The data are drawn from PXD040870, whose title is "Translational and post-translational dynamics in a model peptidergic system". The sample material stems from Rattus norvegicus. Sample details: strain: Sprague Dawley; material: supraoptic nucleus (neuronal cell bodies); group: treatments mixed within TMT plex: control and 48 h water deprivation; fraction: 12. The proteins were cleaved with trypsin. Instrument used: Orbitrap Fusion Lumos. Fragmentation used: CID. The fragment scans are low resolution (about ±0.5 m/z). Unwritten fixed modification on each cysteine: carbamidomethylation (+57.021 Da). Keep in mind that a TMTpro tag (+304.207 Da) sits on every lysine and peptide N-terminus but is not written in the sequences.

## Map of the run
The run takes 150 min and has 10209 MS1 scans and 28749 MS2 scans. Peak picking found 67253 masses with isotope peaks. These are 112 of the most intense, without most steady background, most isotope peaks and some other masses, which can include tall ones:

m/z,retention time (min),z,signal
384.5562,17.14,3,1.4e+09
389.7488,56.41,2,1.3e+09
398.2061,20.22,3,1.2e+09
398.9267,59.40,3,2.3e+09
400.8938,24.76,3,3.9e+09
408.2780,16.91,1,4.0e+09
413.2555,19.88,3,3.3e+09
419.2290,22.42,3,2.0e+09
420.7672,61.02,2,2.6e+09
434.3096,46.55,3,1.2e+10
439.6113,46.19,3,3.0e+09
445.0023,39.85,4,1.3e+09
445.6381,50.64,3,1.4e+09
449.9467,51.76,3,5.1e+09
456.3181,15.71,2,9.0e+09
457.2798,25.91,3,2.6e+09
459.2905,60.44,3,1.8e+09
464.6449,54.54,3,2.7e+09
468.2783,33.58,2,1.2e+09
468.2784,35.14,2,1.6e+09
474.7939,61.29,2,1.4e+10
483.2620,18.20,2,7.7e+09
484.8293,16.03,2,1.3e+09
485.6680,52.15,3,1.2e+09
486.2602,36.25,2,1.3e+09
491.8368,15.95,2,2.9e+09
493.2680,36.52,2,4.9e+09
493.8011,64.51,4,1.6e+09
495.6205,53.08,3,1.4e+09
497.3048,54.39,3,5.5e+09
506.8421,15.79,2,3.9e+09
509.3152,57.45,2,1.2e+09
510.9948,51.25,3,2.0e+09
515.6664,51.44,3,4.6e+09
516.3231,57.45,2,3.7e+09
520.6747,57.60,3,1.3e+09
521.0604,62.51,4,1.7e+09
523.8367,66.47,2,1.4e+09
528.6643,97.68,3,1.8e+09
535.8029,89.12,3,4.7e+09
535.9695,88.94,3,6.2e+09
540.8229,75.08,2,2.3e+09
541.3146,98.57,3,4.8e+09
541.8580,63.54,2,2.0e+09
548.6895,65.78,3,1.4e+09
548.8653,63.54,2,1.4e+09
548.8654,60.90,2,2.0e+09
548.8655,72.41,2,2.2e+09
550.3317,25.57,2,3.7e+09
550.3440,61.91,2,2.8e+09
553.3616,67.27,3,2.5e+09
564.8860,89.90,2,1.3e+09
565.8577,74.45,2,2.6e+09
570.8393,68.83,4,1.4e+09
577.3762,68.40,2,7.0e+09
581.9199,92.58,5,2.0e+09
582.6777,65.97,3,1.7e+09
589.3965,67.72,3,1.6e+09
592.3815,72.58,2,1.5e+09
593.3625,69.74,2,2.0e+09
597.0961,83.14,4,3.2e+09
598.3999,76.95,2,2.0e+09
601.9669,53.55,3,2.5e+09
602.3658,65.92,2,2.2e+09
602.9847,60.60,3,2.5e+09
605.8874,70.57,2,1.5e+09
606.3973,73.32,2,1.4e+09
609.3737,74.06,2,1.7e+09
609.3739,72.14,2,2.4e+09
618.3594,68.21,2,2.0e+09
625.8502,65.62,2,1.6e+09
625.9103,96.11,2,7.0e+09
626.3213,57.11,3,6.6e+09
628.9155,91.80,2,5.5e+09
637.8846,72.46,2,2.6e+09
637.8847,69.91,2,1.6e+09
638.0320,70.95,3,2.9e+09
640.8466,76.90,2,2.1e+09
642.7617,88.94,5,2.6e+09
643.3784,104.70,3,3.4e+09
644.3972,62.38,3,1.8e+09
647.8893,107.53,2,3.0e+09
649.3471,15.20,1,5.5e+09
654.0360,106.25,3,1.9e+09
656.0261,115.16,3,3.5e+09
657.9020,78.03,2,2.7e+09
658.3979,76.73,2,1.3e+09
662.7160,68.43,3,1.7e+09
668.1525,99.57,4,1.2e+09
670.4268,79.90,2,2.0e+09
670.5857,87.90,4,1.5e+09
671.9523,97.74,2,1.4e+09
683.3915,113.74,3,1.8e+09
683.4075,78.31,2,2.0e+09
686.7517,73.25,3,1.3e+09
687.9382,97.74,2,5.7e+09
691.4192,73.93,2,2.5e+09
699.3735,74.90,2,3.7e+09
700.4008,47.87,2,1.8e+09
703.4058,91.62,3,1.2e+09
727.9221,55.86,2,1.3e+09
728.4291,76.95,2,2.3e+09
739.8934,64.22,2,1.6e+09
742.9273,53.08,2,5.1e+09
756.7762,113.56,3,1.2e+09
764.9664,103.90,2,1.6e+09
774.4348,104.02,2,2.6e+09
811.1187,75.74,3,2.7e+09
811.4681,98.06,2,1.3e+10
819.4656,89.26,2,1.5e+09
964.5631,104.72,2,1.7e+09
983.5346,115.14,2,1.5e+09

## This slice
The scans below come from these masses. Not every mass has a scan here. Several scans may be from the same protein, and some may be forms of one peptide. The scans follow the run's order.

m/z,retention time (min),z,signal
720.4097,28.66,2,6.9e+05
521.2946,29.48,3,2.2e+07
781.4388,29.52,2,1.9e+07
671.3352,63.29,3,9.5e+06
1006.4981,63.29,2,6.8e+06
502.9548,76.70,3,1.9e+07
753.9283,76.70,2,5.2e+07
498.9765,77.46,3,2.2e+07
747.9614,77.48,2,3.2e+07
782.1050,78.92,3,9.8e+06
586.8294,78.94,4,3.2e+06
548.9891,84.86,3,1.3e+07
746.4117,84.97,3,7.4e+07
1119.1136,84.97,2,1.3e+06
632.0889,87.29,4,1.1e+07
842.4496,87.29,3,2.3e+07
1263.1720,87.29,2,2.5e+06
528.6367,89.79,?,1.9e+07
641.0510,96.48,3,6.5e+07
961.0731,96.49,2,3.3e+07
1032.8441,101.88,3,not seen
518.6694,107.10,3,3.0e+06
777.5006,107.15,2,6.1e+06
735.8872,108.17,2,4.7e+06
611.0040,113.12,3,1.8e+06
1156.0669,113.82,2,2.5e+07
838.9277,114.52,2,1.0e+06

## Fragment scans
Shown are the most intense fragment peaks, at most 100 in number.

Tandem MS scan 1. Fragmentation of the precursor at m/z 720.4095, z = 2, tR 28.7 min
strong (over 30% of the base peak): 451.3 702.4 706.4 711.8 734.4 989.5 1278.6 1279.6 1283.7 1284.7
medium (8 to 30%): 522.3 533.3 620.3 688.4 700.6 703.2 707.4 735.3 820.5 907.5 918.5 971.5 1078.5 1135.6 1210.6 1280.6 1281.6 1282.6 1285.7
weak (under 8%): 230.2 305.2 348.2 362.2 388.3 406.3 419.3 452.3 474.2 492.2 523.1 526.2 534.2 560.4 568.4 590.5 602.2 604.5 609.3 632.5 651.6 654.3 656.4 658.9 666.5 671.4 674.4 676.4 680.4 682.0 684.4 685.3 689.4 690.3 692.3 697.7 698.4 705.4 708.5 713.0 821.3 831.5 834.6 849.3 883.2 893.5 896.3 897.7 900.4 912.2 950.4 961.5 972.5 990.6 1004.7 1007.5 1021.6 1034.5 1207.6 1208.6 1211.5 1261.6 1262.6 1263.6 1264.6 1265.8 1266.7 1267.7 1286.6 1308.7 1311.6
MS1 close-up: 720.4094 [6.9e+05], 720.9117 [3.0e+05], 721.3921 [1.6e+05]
Possible peptides:
1. GGNSNPSAK, probability 0.99
Protein: Large ribosomal subunit protein P2 (Rplp2, P02401)
Ion assignments: 362.2 is b1 | 419.3 is b2 | 451.3 is y1 | 452.3 is y1 isotope | 522.3 is y2 | 533.3 is b3 | 534.2 is b3 isotope | 609.3 is y3 | 620.3 is b4 | 688.4 is y4-H2O | 706.4 is y4 | 707.4 is y4 isotope | 711.8 is p-H2O^2+ | 734.4 is b5 | 735.3 is b5 isotope | 820.5 is y5 | 821.3 is y5 isotope | 831.5 is b6 | 900.4 is b7-H2O | 907.5 is y6 | 918.5 is b7 | 961.5 is a8 | 971.5 is b8-H2O | 989.5 is b8 | 990.6 is b8 isotope | 1021.6 is y7 | 1078.5 is y8

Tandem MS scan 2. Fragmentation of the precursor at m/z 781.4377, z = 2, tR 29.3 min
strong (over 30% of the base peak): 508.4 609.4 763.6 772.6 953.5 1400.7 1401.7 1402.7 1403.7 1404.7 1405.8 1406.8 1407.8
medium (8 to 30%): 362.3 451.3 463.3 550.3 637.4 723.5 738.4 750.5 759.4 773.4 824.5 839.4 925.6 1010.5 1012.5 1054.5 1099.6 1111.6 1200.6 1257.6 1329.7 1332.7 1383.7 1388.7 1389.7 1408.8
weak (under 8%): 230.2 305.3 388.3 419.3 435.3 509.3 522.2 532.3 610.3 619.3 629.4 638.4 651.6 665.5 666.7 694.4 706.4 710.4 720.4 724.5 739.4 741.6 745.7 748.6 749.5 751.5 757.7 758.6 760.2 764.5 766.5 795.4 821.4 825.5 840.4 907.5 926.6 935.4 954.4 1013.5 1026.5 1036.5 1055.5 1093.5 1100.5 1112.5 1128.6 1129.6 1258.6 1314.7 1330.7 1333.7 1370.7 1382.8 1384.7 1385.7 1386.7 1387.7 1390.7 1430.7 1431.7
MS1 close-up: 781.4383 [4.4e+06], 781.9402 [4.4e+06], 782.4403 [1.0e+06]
Possible peptides:
1. GTSSTTNTGK, probability 0.99
Protein: Plasminogen (Plg, Q01177)
Ion assignments: 362.3 is b1 | 435.3 is a2 | 451.3 is y1 | 463.3 is b2 | 508.4 is y2 | 509.3 is y2 isotope | 522.2 is a3 | 532.3 is b3-H2O | 550.3 is b3 | 609.4 is y3 | 610.3 is y3 isotope | 619.3 is b4-H2O | 637.4 is b4 | 638.4 is b4 isotope | 706.4 is y4-NH3 | 710.4 is a5 | 720.4 is b5-H2O | 723.5 is y4 | 724.5 is y4 isotope | 738.4 is b5 | 739.4 is b5 isotope | 772.6 is p-H2O^2+ | 821.4 is b6-H2O | 824.5 is y5 | 825.5 is y5 isotope | 839.4 is b6 | 840.4 is b6 isotope | 907.5 is y6-H2O | 925.6 is y6 | 926.6 is y6 isotope | 935.4 is b7-H2O | 953.5 is b7 | 954.4 is b7 isotope | 1012.5 is y7 | 1013.5 is y7 isotope | 1036.5 is b8-H2O | 1054.5 is b8 | 1055.5 is b8 isotope | 1093.5 is b9-H2O | 1099.6 is y8 | 1100.5 is y8 isotope | 1111.6 is b9 | 1112.5 is b9 isotope | 1200.6 is y9

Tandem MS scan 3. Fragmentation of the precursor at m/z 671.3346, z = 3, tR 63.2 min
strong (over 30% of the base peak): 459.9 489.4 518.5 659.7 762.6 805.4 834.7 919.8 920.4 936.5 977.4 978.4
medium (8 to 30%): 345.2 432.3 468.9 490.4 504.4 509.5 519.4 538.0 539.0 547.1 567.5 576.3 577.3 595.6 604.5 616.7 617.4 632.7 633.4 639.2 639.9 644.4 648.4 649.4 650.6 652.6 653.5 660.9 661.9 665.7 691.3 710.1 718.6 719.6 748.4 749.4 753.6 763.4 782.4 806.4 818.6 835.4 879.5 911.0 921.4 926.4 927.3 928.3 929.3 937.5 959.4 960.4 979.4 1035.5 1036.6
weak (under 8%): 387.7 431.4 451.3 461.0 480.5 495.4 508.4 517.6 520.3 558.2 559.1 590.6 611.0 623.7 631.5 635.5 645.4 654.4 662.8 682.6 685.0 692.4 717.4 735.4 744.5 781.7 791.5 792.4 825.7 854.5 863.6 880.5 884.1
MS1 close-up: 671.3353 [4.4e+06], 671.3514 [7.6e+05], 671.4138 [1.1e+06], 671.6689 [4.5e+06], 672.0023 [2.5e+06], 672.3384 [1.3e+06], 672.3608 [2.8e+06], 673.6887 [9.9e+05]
Possible peptides:
1. TLESGSGVGDGGDSGSGLR, probability 0.99
Protein: 55 kDa erythrocyte membrane protein (Mpp1, Q6F6B2)
Ion assignments: 345.2 is y3 | 432.3 is y4 | 489.4 is y11^2+ or y5 | 539.0 is y12^2+ | 547.1 is b9^2+ | 567.5 is y13^2+ | 576.3 is y6 | 577.3 is y6 isotope | 604.5 is b10^2+ | 611.0 is y14^2+ | 639.2 is y15^2+ | 648.4 is b3 | 649.4 is b3 isotope | 665.7 is p-H2O^3+ | 691.3 is y7 | 692.4 is y7 isotope | 717.4 is b4-H2O | 735.4 is b4 | 748.4 is y8 | 749.4 is y8 isotope | 762.6 is b14^2+ | 792.4 is b5 | 805.4 is y9 | 806.4 is y9 isotope | 834.7 is b16^2+ | 879.5 is b6 | 880.5 is b6 isotope | 919.8 is b18^2+ | 920.4 is y10 | 921.4 is y10 isotope | 936.5 is b7 | 937.5 is b7 isotope | 977.4 is y11 | 978.4 is y11 isotope | 1035.5 is b8 | 1036.6 is b8 isotope

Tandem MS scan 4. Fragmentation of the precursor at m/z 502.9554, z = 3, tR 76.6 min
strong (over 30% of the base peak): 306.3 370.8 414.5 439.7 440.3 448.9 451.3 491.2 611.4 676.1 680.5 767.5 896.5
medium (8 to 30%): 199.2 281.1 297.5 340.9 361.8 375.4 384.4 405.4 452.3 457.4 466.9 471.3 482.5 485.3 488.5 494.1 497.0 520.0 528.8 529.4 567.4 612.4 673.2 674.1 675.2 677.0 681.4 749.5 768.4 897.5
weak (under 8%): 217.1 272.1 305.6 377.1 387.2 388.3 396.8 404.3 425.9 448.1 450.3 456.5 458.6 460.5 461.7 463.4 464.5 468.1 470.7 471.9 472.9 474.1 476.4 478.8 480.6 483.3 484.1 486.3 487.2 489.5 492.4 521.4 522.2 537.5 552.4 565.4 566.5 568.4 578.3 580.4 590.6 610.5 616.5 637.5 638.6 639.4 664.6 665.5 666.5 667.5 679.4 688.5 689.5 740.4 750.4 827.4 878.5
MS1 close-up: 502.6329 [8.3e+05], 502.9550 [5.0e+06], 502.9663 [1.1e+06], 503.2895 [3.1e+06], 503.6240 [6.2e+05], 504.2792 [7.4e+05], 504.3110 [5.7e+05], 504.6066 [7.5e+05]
Possible peptides:
1. VYLSECK, probability 0.99
Protein: Plasminogen (Plg, Q01177)
Ion assignments: 306.3 is y2^2+ | 340.9 is b3^2+ | 370.8 is y3^2+ | 375.4 is b4-H2O^2+ | 384.4 is b4^2+ | 404.3 is b1 | 405.4 is y4-H2O^2+ | 414.5 is y4^2+ | 439.7 is b5-H2O^2+ | 448.9 is b5^2+ | 451.3 is y1 | 452.3 is y1 isotope | 497.0 is p-H2O^3+ | 520.0 is b6-H2O^2+ | 528.8 is b6^2+ | 567.4 is b2 | 568.4 is b2 isotope | 611.4 is y2 | 612.4 is y2 isotope | 680.5 is b3 | 681.4 is b3 isotope | 740.4 is y3 | 749.5 is b4-H2O | 750.4 is b4-H2O isotope | 767.5 is b4 | 768.4 is b4 isotope | 827.4 is y4 | 896.5 is b5 | 897.5 is b5 isotope

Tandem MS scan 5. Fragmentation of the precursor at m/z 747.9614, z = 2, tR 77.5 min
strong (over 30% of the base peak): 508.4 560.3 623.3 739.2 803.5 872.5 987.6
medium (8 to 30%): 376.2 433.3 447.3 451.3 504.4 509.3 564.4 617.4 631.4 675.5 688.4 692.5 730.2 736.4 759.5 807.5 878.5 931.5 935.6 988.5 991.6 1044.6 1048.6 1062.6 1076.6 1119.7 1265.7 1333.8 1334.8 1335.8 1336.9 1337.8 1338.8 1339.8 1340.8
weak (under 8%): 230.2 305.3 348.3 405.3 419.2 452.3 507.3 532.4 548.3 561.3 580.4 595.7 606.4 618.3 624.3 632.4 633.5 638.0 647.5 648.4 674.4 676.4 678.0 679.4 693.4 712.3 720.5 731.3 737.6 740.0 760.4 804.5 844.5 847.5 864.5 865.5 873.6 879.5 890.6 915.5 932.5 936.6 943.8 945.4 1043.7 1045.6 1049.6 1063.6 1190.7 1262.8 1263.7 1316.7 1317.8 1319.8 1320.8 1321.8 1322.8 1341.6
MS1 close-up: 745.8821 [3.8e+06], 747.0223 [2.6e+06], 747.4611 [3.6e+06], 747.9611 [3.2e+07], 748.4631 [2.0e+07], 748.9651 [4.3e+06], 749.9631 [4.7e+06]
Possible peptides:
1. QALADQLK, probability 0.99
Protein: E3 UFM1-protein ligase 1 (Ufl1, B2GV24)
Ion assignments: 405.3 is a1 | 433.3 is b1 | 451.3 is y1 | 452.3 is y1 isotope | 504.4 is b2 | 564.4 is y2 | 617.4 is b3 | 618.3 is b3 isotope | 674.4 is y3-H2O | 675.5 is y3-NH3 | 676.4 is y3-NH3 isotope | 688.4 is b4 | 692.5 is y3 | 693.4 is y3 isotope | 739.2 is p-H2O^2+ | 803.5 is b5 | 804.5 is b5 isotope | 807.5 is y4 | 878.5 is y5 | 879.5 is y5 isotope | 931.5 is b6 | 932.5 is b6 isotope | 991.6 is y6 | 1044.6 is b7 | 1062.6 is y7 | 1063.6 is y7 isotope

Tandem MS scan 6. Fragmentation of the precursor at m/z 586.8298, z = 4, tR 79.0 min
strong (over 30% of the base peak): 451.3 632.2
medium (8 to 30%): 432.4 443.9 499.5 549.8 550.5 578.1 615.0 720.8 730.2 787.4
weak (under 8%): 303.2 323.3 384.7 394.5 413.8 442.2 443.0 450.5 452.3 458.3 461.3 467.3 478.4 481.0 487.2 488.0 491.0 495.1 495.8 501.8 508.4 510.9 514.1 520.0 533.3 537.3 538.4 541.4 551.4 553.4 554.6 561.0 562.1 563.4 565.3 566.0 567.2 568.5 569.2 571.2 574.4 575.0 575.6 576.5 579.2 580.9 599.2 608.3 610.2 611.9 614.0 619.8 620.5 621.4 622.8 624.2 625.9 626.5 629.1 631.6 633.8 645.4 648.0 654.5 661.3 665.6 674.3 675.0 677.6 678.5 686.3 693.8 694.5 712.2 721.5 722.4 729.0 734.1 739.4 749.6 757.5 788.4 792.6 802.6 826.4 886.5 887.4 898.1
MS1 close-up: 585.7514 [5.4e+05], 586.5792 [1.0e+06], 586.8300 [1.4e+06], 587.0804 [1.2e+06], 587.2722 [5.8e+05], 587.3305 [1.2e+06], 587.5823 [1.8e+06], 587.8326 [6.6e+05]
Possible peptides:
1. FDGYVSDSATNKK, probability 0.99
Protein: Long-chain fatty acid transport protein 1 (Slc27a1, P97849)
Ion assignments: 443.9 is b5^2+ | 451.3 is y1 | 499.5 is y3^2+ | 549.8 is y4^2+ | 615.0 is b9-H2O^2+ | 730.2 is y8^2+ | 787.4 is b4 | 788.4 is b4 isotope | 886.5 is b5 | 887.4 is b5 isotope

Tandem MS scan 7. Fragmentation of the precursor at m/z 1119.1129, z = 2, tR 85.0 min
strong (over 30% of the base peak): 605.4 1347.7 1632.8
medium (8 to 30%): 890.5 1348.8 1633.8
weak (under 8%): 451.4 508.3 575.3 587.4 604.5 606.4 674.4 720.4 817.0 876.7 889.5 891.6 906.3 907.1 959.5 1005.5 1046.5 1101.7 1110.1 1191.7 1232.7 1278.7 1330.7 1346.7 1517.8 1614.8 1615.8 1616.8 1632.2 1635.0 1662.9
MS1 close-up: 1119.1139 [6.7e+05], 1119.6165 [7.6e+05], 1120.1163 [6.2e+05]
Possible peptides:
1. NRPSSISWDGLDPGK, probability 0.99
Protein: Phosphatidylethanolamine-binding protein 1 (Pebp1, P31044)
Ion assignments: 451.4 is y1 | 508.3 is y2 | 587.4 is y3-H2O | 605.4 is y3 | 606.4 is y3 isotope | 720.4 is y4 | 817.0 is b12^2+ | 890.5 is y6 | 891.6 is y6 isotope | 959.5 is b6 | 1005.5 is y7 | 1232.7 is b8 | 1330.7 is b9-NH3 | 1347.7 is b9 | 1348.8 is b9 isotope | 1517.8 is b11 | 1614.8 is b12-H2O | 1632.8 is b12 | 1633.8 is b12 isotope

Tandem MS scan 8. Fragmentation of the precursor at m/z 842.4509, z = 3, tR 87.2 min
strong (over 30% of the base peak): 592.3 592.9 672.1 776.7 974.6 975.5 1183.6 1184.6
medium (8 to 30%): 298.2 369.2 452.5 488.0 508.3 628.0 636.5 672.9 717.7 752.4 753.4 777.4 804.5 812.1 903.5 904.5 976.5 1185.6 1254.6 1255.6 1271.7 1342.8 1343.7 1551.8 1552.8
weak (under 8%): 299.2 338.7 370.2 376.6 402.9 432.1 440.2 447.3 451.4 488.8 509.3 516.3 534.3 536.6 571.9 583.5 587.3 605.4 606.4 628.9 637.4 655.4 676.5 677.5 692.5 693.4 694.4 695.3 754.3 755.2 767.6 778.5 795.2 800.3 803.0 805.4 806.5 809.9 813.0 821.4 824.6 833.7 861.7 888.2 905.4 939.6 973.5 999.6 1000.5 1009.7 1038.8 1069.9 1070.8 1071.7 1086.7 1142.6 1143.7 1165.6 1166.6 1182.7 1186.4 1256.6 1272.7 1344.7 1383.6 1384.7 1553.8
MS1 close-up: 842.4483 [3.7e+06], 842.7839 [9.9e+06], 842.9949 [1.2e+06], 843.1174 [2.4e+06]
Possible peptides:
1. AASAAQVAPAEAPSCSPFGK, probability 0.99
Protein: 55 kDa erythrocyte membrane protein (Mpp1, Q6F6B2)
Ion assignments: 447.3 is b2 | 451.4 is y1 | 452.5 is b7^2+ | 488.0 is b8^2+ | 508.3 is y2 | 509.3 is y2 isotope | 516.3 is b3-H2O | 534.3 is b3 | 571.9 is b10^2+ | 587.3 is b4-H2O | 592.3 is y8^2+ | 605.4 is b4 | 606.4 is b4 isotope | 636.5 is b11^2+ | 655.4 is y3 | 672.1 is b12^2+ | 676.5 is b5 | 692.5 is y10^2+ | 752.4 is y4 | 753.4 is y4 isotope | 776.7 is y12^2+ | 804.5 is b6 | 805.4 is b6 isotope | 812.1 is y13^2+ | 821.4 is y5-H2O | 861.7 is y14^2+ | 903.5 is b7 | 904.5 is b7 isotope | 974.6 is b8 | 975.5 is b8 isotope | 999.6 is y6 | 1071.7 is b9 | 1142.6 is b10 | 1143.7 is b10 isotope | 1165.6 is y8-H2O | 1183.6 is y8 | 1184.6 is y8 isotope | 1254.6 is y9 | 1255.6 is y9 isotope | 1271.7 is b11 | 1272.7 is b11 isotope | 1342.8 is b12 | 1343.7 is b12 isotope | 1383.6 is y10 | 1551.8 is y12 | 1552.8 is y12 isotope

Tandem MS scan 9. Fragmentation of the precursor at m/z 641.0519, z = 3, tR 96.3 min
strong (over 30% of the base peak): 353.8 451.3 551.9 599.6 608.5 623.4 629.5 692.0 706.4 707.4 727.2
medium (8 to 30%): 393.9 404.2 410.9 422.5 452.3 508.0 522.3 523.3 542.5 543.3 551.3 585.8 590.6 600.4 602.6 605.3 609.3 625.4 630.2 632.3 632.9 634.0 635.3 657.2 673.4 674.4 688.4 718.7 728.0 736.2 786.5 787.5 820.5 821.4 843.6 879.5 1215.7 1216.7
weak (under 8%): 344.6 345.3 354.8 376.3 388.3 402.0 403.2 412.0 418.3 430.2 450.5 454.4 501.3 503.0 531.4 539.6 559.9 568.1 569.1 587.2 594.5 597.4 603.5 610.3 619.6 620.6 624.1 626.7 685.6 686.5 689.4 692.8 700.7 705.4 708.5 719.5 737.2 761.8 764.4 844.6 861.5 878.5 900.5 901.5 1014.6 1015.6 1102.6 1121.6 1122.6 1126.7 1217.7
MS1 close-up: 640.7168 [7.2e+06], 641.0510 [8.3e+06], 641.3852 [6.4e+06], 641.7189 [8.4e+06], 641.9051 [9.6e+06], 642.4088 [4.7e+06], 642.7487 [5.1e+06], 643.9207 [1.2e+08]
Relative to scan 1, the neutral mass is about 481.33 Da heavier. The peaks in common include scan 1's y1, y2, y3, y4 and y5. Shifted by that mass: that scan's b1 to 843.6 (b6 here), b2 to 900.5 (b7 here), b3 to 1014.6 (b8 here), b5 to 1215.7 (b10 here).
Possible peptides:
1. LLAALGGNSNPSAK, probability 0.99
Protein: Large ribosomal subunit protein P2 (Rplp2, P02401)
Ion assignments: 353.8 is y4^2+ | 410.9 is y5^2+ | 418.3 is b1 | 451.3 is y1 | 452.3 is y1 isotope | 508.0 is b8^2+ | 522.3 is y2 | 523.3 is y2 isotope | 531.4 is b2 | 542.5 is b9-H2O^2+ | 551.3 is b9^2+ | 599.6 is b10-H2O^2+ | 608.5 is b10^2+ | 609.3 is y3 | 610.3 is y3 isotope | 635.3 is p-H2O^3+ | 657.2 is b11^2+ | 673.4 is b4 | 674.4 is b4 isotope | 688.4 is y4-H2O | 706.4 is y4 | 707.4 is y4 isotope | 727.2 is b13-H2O^2+ | 736.2 is b13^2+ | 786.5 is b5 | 787.5 is b5 isotope | 820.5 is y5 | 843.6 is b6 | 844.6 is b6 isotope | 900.5 is b7 | 901.5 is b7 isotope | 1014.6 is b8 | 1015.6 is b8 isotope | 1215.7 is b10

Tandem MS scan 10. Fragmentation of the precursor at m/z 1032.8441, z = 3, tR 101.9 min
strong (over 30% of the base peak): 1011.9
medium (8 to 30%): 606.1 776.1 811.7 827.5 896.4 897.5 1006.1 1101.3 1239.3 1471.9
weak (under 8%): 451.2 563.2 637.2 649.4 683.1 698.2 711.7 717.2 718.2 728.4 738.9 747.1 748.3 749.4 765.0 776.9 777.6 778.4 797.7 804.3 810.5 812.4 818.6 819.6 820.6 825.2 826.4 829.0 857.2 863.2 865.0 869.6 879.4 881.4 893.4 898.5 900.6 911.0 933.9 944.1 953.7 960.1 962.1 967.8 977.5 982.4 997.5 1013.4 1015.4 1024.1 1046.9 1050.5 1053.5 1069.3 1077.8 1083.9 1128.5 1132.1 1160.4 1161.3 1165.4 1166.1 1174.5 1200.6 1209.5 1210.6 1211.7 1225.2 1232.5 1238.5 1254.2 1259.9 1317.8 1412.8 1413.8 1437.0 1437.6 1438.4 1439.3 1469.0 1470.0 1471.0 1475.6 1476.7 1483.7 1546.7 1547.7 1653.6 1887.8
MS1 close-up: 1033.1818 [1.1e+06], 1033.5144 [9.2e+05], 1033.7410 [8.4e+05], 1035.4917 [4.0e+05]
Possible peptides:
1. GTWEKPGGEAPM(+15.99)GYDFWYQPR, probability 0.99
Protein: Methanethiol oxidase (Selenbp1, Q8VIF7)
Ion assignments: 563.2 is y4 | 606.1 is b5^2+ | 649.4 is b3 | 749.4 is y5 | 776.1 is b9^2+ | 778.4 is b4 | 811.7 is b10^2+ | 896.4 is y6 | 897.5 is y6 isotope | 944.1 is y16^2+ | 962.1 is b13^2+ | 1011.9 is y7 | 1101.3 is b15^2+ | 1210.6 is b5 | 1211.7 is b5 isotope | 1317.8 is y19^2+ | 1475.6 is y11 | 1546.7 is y12 | 1547.7 is y12 isotope

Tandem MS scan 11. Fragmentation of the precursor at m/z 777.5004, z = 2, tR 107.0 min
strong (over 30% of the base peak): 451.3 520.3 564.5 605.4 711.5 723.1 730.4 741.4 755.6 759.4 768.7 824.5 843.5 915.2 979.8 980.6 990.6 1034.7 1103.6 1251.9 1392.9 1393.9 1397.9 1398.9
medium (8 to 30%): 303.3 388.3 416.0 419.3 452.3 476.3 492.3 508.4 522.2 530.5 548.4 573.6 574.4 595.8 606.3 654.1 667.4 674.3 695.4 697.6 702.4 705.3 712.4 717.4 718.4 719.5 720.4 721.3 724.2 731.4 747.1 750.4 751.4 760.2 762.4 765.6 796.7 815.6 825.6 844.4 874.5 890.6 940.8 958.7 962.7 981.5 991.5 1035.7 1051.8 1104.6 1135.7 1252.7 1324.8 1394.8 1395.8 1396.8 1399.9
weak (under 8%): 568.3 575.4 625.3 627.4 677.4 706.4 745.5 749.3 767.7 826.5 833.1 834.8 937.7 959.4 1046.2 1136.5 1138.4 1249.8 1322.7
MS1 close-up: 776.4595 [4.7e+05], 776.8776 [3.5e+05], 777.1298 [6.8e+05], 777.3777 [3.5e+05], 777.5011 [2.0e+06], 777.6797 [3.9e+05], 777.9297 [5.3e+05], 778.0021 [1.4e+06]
Possible peptides:
1. NTPLLFLK, probability 0.99
Protein: E3 UFM1-protein ligase 1 (Ufl1, B2GV24)
Ion assignments: 419.3 is b1 | 451.3 is y1 | 452.3 is y1 isotope | 492.3 is a2 | 520.3 is b2 | 564.5 is y2 | 568.3 is y7^2+ | 702.4 is a4 | 711.5 is y3 | 730.4 is b4 | 731.4 is b4 isotope | 768.7 is p-H2O^2+ | 824.5 is y4 | 825.6 is y4 isotope | 843.5 is b5 | 844.4 is b5 isotope | 937.7 is y5 | 990.6 is b6 | 991.5 is b6 isotope | 1034.7 is y6 | 1035.7 is y6 isotope | 1103.6 is b7 | 1104.6 is b7 isotope | 1135.7 is y7 | 1136.5 is y7 isotope

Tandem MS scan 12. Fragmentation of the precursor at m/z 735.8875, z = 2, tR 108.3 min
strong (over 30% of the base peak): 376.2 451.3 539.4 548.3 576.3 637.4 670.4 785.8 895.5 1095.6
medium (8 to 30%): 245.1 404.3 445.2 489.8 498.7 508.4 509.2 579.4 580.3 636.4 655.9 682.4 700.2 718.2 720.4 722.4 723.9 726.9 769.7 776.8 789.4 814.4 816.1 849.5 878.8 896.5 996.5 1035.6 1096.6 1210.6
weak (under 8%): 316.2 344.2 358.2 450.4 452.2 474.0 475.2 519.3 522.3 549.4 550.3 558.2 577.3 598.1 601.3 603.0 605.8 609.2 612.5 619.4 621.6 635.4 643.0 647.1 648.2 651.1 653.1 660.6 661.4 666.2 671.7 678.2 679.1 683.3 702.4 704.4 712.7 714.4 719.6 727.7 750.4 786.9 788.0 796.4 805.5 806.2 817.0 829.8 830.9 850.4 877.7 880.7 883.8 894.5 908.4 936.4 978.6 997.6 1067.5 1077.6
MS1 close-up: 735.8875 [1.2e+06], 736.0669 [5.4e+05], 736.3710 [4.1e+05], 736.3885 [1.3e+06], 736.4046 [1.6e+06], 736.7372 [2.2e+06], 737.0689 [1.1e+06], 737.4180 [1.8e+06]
Possible peptides:
1. VDYGGVTVDEL, probability 0.99
Protein: Phosphatidylethanolamine-binding protein 1 (Pebp1, P31044)
Ion assignments: 376.2 is y3 | 404.3 is b1 | 475.2 is y4 | 519.3 is b2 | 558.2 is y5-H2O | 576.3 is y5 | 577.3 is y5 isotope | 682.4 is b3 | 683.3 is b3 isotope | 714.4 is y7-H2O | 722.4 is b4-NH3 | 726.9 is p-H2O^2+ | 789.4 is y8 | 796.4 is b5 | 895.5 is b6 | 896.5 is b6 isotope | 978.6 is b7-H2O | 996.5 is b7 | 997.6 is b7 isotope | 1067.5 is y10 | 1077.6 is b8-H2O | 1095.6 is b8 | 1096.6 is b8 isotope | 1210.6 is b9

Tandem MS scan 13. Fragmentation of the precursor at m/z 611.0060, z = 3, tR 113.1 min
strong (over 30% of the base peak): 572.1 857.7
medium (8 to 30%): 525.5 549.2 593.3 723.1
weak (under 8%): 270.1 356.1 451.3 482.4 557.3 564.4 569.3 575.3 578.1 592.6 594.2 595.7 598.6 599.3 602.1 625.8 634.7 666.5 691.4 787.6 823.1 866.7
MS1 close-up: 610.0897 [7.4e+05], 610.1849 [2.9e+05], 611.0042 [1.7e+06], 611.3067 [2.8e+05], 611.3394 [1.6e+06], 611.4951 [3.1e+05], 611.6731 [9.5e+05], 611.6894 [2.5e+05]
Possible peptides: no peptide assigned

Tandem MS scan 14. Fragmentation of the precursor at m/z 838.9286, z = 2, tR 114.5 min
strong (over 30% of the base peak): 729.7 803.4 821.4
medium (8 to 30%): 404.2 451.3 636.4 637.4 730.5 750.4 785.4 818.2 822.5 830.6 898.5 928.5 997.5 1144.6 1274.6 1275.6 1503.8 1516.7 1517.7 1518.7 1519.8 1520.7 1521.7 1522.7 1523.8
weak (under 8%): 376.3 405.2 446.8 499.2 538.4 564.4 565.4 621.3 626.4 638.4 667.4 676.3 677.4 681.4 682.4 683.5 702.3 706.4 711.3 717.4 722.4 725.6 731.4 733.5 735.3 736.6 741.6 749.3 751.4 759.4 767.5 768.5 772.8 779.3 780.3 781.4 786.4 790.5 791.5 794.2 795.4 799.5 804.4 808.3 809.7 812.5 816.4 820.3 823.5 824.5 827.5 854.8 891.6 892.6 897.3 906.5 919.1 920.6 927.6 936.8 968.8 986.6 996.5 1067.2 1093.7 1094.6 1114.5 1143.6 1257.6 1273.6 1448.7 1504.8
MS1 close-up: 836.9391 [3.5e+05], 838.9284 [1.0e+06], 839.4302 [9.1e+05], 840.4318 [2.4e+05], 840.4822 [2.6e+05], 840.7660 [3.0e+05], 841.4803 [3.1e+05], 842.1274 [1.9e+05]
Possible peptides:
1. VCGEFVFLMDR, probability 0.90
Protein: von Willebrand factor A domain-containing protein 5A (Vwa5a, Q75WE7)
Ion assignments: 376.3 is a1 | 404.2 is b1 | 564.4 is b2 | 621.3 is b3 | 681.4 is y5 | 682.4 is y5 isotope | 722.4 is a4 | 750.4 is b4 | 751.4 is b4 isotope | 780.3 is y6 | 897.3 is b5 | 927.6 is y7 | 996.5 is b6 | 1143.6 is b7 | 1273.6 is y10

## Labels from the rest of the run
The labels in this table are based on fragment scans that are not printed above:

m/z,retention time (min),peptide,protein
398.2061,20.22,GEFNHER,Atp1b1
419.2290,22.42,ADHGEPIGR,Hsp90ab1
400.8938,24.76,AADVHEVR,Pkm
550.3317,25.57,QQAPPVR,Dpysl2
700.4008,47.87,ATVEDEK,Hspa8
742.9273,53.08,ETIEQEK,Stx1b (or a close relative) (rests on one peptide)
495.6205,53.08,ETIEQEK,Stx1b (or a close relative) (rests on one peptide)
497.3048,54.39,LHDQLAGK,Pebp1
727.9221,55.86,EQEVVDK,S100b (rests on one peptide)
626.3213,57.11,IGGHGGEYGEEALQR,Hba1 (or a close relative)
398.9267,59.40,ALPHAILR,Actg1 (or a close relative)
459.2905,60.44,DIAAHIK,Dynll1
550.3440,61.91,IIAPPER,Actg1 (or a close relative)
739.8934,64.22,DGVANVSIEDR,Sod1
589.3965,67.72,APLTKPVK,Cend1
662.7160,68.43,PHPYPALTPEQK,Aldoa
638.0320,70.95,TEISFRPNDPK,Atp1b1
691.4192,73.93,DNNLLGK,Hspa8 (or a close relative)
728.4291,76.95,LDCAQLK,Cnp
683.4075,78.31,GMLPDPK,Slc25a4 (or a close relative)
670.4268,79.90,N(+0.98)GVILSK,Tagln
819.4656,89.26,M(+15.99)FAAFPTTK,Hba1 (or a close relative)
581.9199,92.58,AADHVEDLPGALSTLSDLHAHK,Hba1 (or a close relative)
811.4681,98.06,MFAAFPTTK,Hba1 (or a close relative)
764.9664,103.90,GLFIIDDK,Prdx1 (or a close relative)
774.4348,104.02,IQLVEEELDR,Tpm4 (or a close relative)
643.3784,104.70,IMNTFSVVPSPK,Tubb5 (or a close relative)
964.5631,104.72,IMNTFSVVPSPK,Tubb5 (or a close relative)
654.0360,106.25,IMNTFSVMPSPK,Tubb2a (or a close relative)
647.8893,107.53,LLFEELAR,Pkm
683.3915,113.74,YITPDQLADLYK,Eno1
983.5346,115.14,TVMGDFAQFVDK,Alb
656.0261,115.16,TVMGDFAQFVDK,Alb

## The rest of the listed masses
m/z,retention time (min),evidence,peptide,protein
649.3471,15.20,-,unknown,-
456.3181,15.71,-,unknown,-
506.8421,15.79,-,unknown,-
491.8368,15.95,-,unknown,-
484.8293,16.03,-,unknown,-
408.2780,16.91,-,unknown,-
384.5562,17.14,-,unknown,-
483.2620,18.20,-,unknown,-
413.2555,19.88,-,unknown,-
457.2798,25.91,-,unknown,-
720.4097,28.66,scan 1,GGNSNPSAK,Rplp2
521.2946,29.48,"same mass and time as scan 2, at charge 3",GTSSTTNTGK,Plg
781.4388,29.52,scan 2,GTSSTTNTGK,Plg
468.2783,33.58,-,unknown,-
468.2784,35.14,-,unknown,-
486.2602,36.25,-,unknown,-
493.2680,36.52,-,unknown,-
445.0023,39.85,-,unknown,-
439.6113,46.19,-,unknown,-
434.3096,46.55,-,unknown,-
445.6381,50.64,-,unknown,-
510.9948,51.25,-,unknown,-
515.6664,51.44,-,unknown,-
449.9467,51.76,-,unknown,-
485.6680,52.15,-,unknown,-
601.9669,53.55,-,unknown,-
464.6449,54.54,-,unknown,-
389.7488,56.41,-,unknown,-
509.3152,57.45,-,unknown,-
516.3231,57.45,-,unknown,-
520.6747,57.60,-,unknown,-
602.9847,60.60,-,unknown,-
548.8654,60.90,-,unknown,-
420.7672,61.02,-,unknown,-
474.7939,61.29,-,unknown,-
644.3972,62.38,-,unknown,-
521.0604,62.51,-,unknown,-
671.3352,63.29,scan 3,TLESGSGVGDGGDSGSGLR,Mpp1
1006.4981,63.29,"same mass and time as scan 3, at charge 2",TLESGSGVGDGGDSGSGLR,Mpp1
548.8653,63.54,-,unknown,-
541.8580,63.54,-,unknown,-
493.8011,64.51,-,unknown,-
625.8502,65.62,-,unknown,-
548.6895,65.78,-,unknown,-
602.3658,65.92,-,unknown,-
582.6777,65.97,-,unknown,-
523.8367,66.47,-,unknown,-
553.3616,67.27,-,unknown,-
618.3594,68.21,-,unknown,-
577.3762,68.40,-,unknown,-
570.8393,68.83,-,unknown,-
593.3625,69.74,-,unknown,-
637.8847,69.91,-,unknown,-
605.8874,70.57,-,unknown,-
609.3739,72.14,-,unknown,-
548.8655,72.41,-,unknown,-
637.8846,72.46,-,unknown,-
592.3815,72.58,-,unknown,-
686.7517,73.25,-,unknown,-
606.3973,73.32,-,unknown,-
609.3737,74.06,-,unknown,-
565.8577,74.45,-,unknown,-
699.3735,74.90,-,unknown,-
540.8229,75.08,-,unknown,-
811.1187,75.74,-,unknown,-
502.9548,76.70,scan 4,VYLSECK,Plg
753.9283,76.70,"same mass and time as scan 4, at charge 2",VYLSECK,Plg
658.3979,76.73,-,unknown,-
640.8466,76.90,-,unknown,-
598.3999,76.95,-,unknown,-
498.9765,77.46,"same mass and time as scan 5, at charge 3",QALADQLK,Ufl1
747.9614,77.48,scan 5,QALADQLK,Ufl1
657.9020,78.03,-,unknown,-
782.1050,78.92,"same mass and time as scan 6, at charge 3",FDGYVSDSATNKK,Slc27a1
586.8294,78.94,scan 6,FDGYVSDSATNKK,Slc27a1
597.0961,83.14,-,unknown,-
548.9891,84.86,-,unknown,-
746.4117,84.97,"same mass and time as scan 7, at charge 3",NRPSSISWDGLDPGK,Pebp1
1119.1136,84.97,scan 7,NRPSSISWDGLDPGK,Pebp1
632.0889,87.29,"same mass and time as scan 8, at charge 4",AASAAQVAPAEAPSCSPFGK,Mpp1
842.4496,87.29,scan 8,AASAAQVAPAEAPSCSPFGK,Mpp1
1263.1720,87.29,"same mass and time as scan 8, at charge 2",AASAAQVAPAEAPSCSPFGK,Mpp1
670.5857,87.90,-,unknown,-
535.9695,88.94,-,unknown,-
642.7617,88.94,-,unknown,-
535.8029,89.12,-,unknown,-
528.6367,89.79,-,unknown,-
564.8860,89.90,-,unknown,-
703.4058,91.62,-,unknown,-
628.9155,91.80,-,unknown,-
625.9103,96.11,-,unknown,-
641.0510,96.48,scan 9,LLAALGGNSNPSAK,Rplp2
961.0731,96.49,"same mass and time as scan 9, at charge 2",LLAALGGNSNPSAK,Rplp2
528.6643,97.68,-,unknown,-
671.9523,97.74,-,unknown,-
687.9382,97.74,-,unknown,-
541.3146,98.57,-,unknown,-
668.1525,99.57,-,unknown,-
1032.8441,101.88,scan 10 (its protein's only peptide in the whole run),GTWEKPGGEAPM(+15.99)GYDFWYQPR,Selenbp1 (rests on one peptide)
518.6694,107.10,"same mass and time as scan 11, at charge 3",NTPLLFLK,Ufl1
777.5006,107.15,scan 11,NTPLLFLK,Ufl1
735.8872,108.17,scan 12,VDYGGVTVDEL,Pebp1
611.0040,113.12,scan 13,unknown,-
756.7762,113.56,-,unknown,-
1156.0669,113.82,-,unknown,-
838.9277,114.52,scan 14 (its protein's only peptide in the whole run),VCGEFVFLMDR,Vwa5a (rests on one peptide)

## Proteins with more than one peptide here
- Scans 1 and 9: 2 peptides of Large ribosomal subunit protein P2 (Rplp2, P02401). These scans cover residues 8-21 of its 115 residues.
- Scans 2 and 4: 2 peptides of Plasminogen (Plg, Q01177). These scans cover residues 98-104 and 386-395 of its 812 residues.
- Scans 3 and 8: 2 peptides of 55 kDa erythrocyte membrane protein (Mpp1, Q6F6B2). These scans cover residues 2-20 and 229-248 of its 467 residues.
- Scans 5 and 11: 2 peptides of E3 UFM1-protein ligase 1 (Ufl1, B2GV24). These scans cover residues 290-297 and 669-676 of its 793 residues.
- Scans 7 and 12: 2 peptides of Phosphatidylethanolamine-binding protein 1 (Pebp1, P31044). These scans cover residues 27-37 and 48-62 of its 187 residues.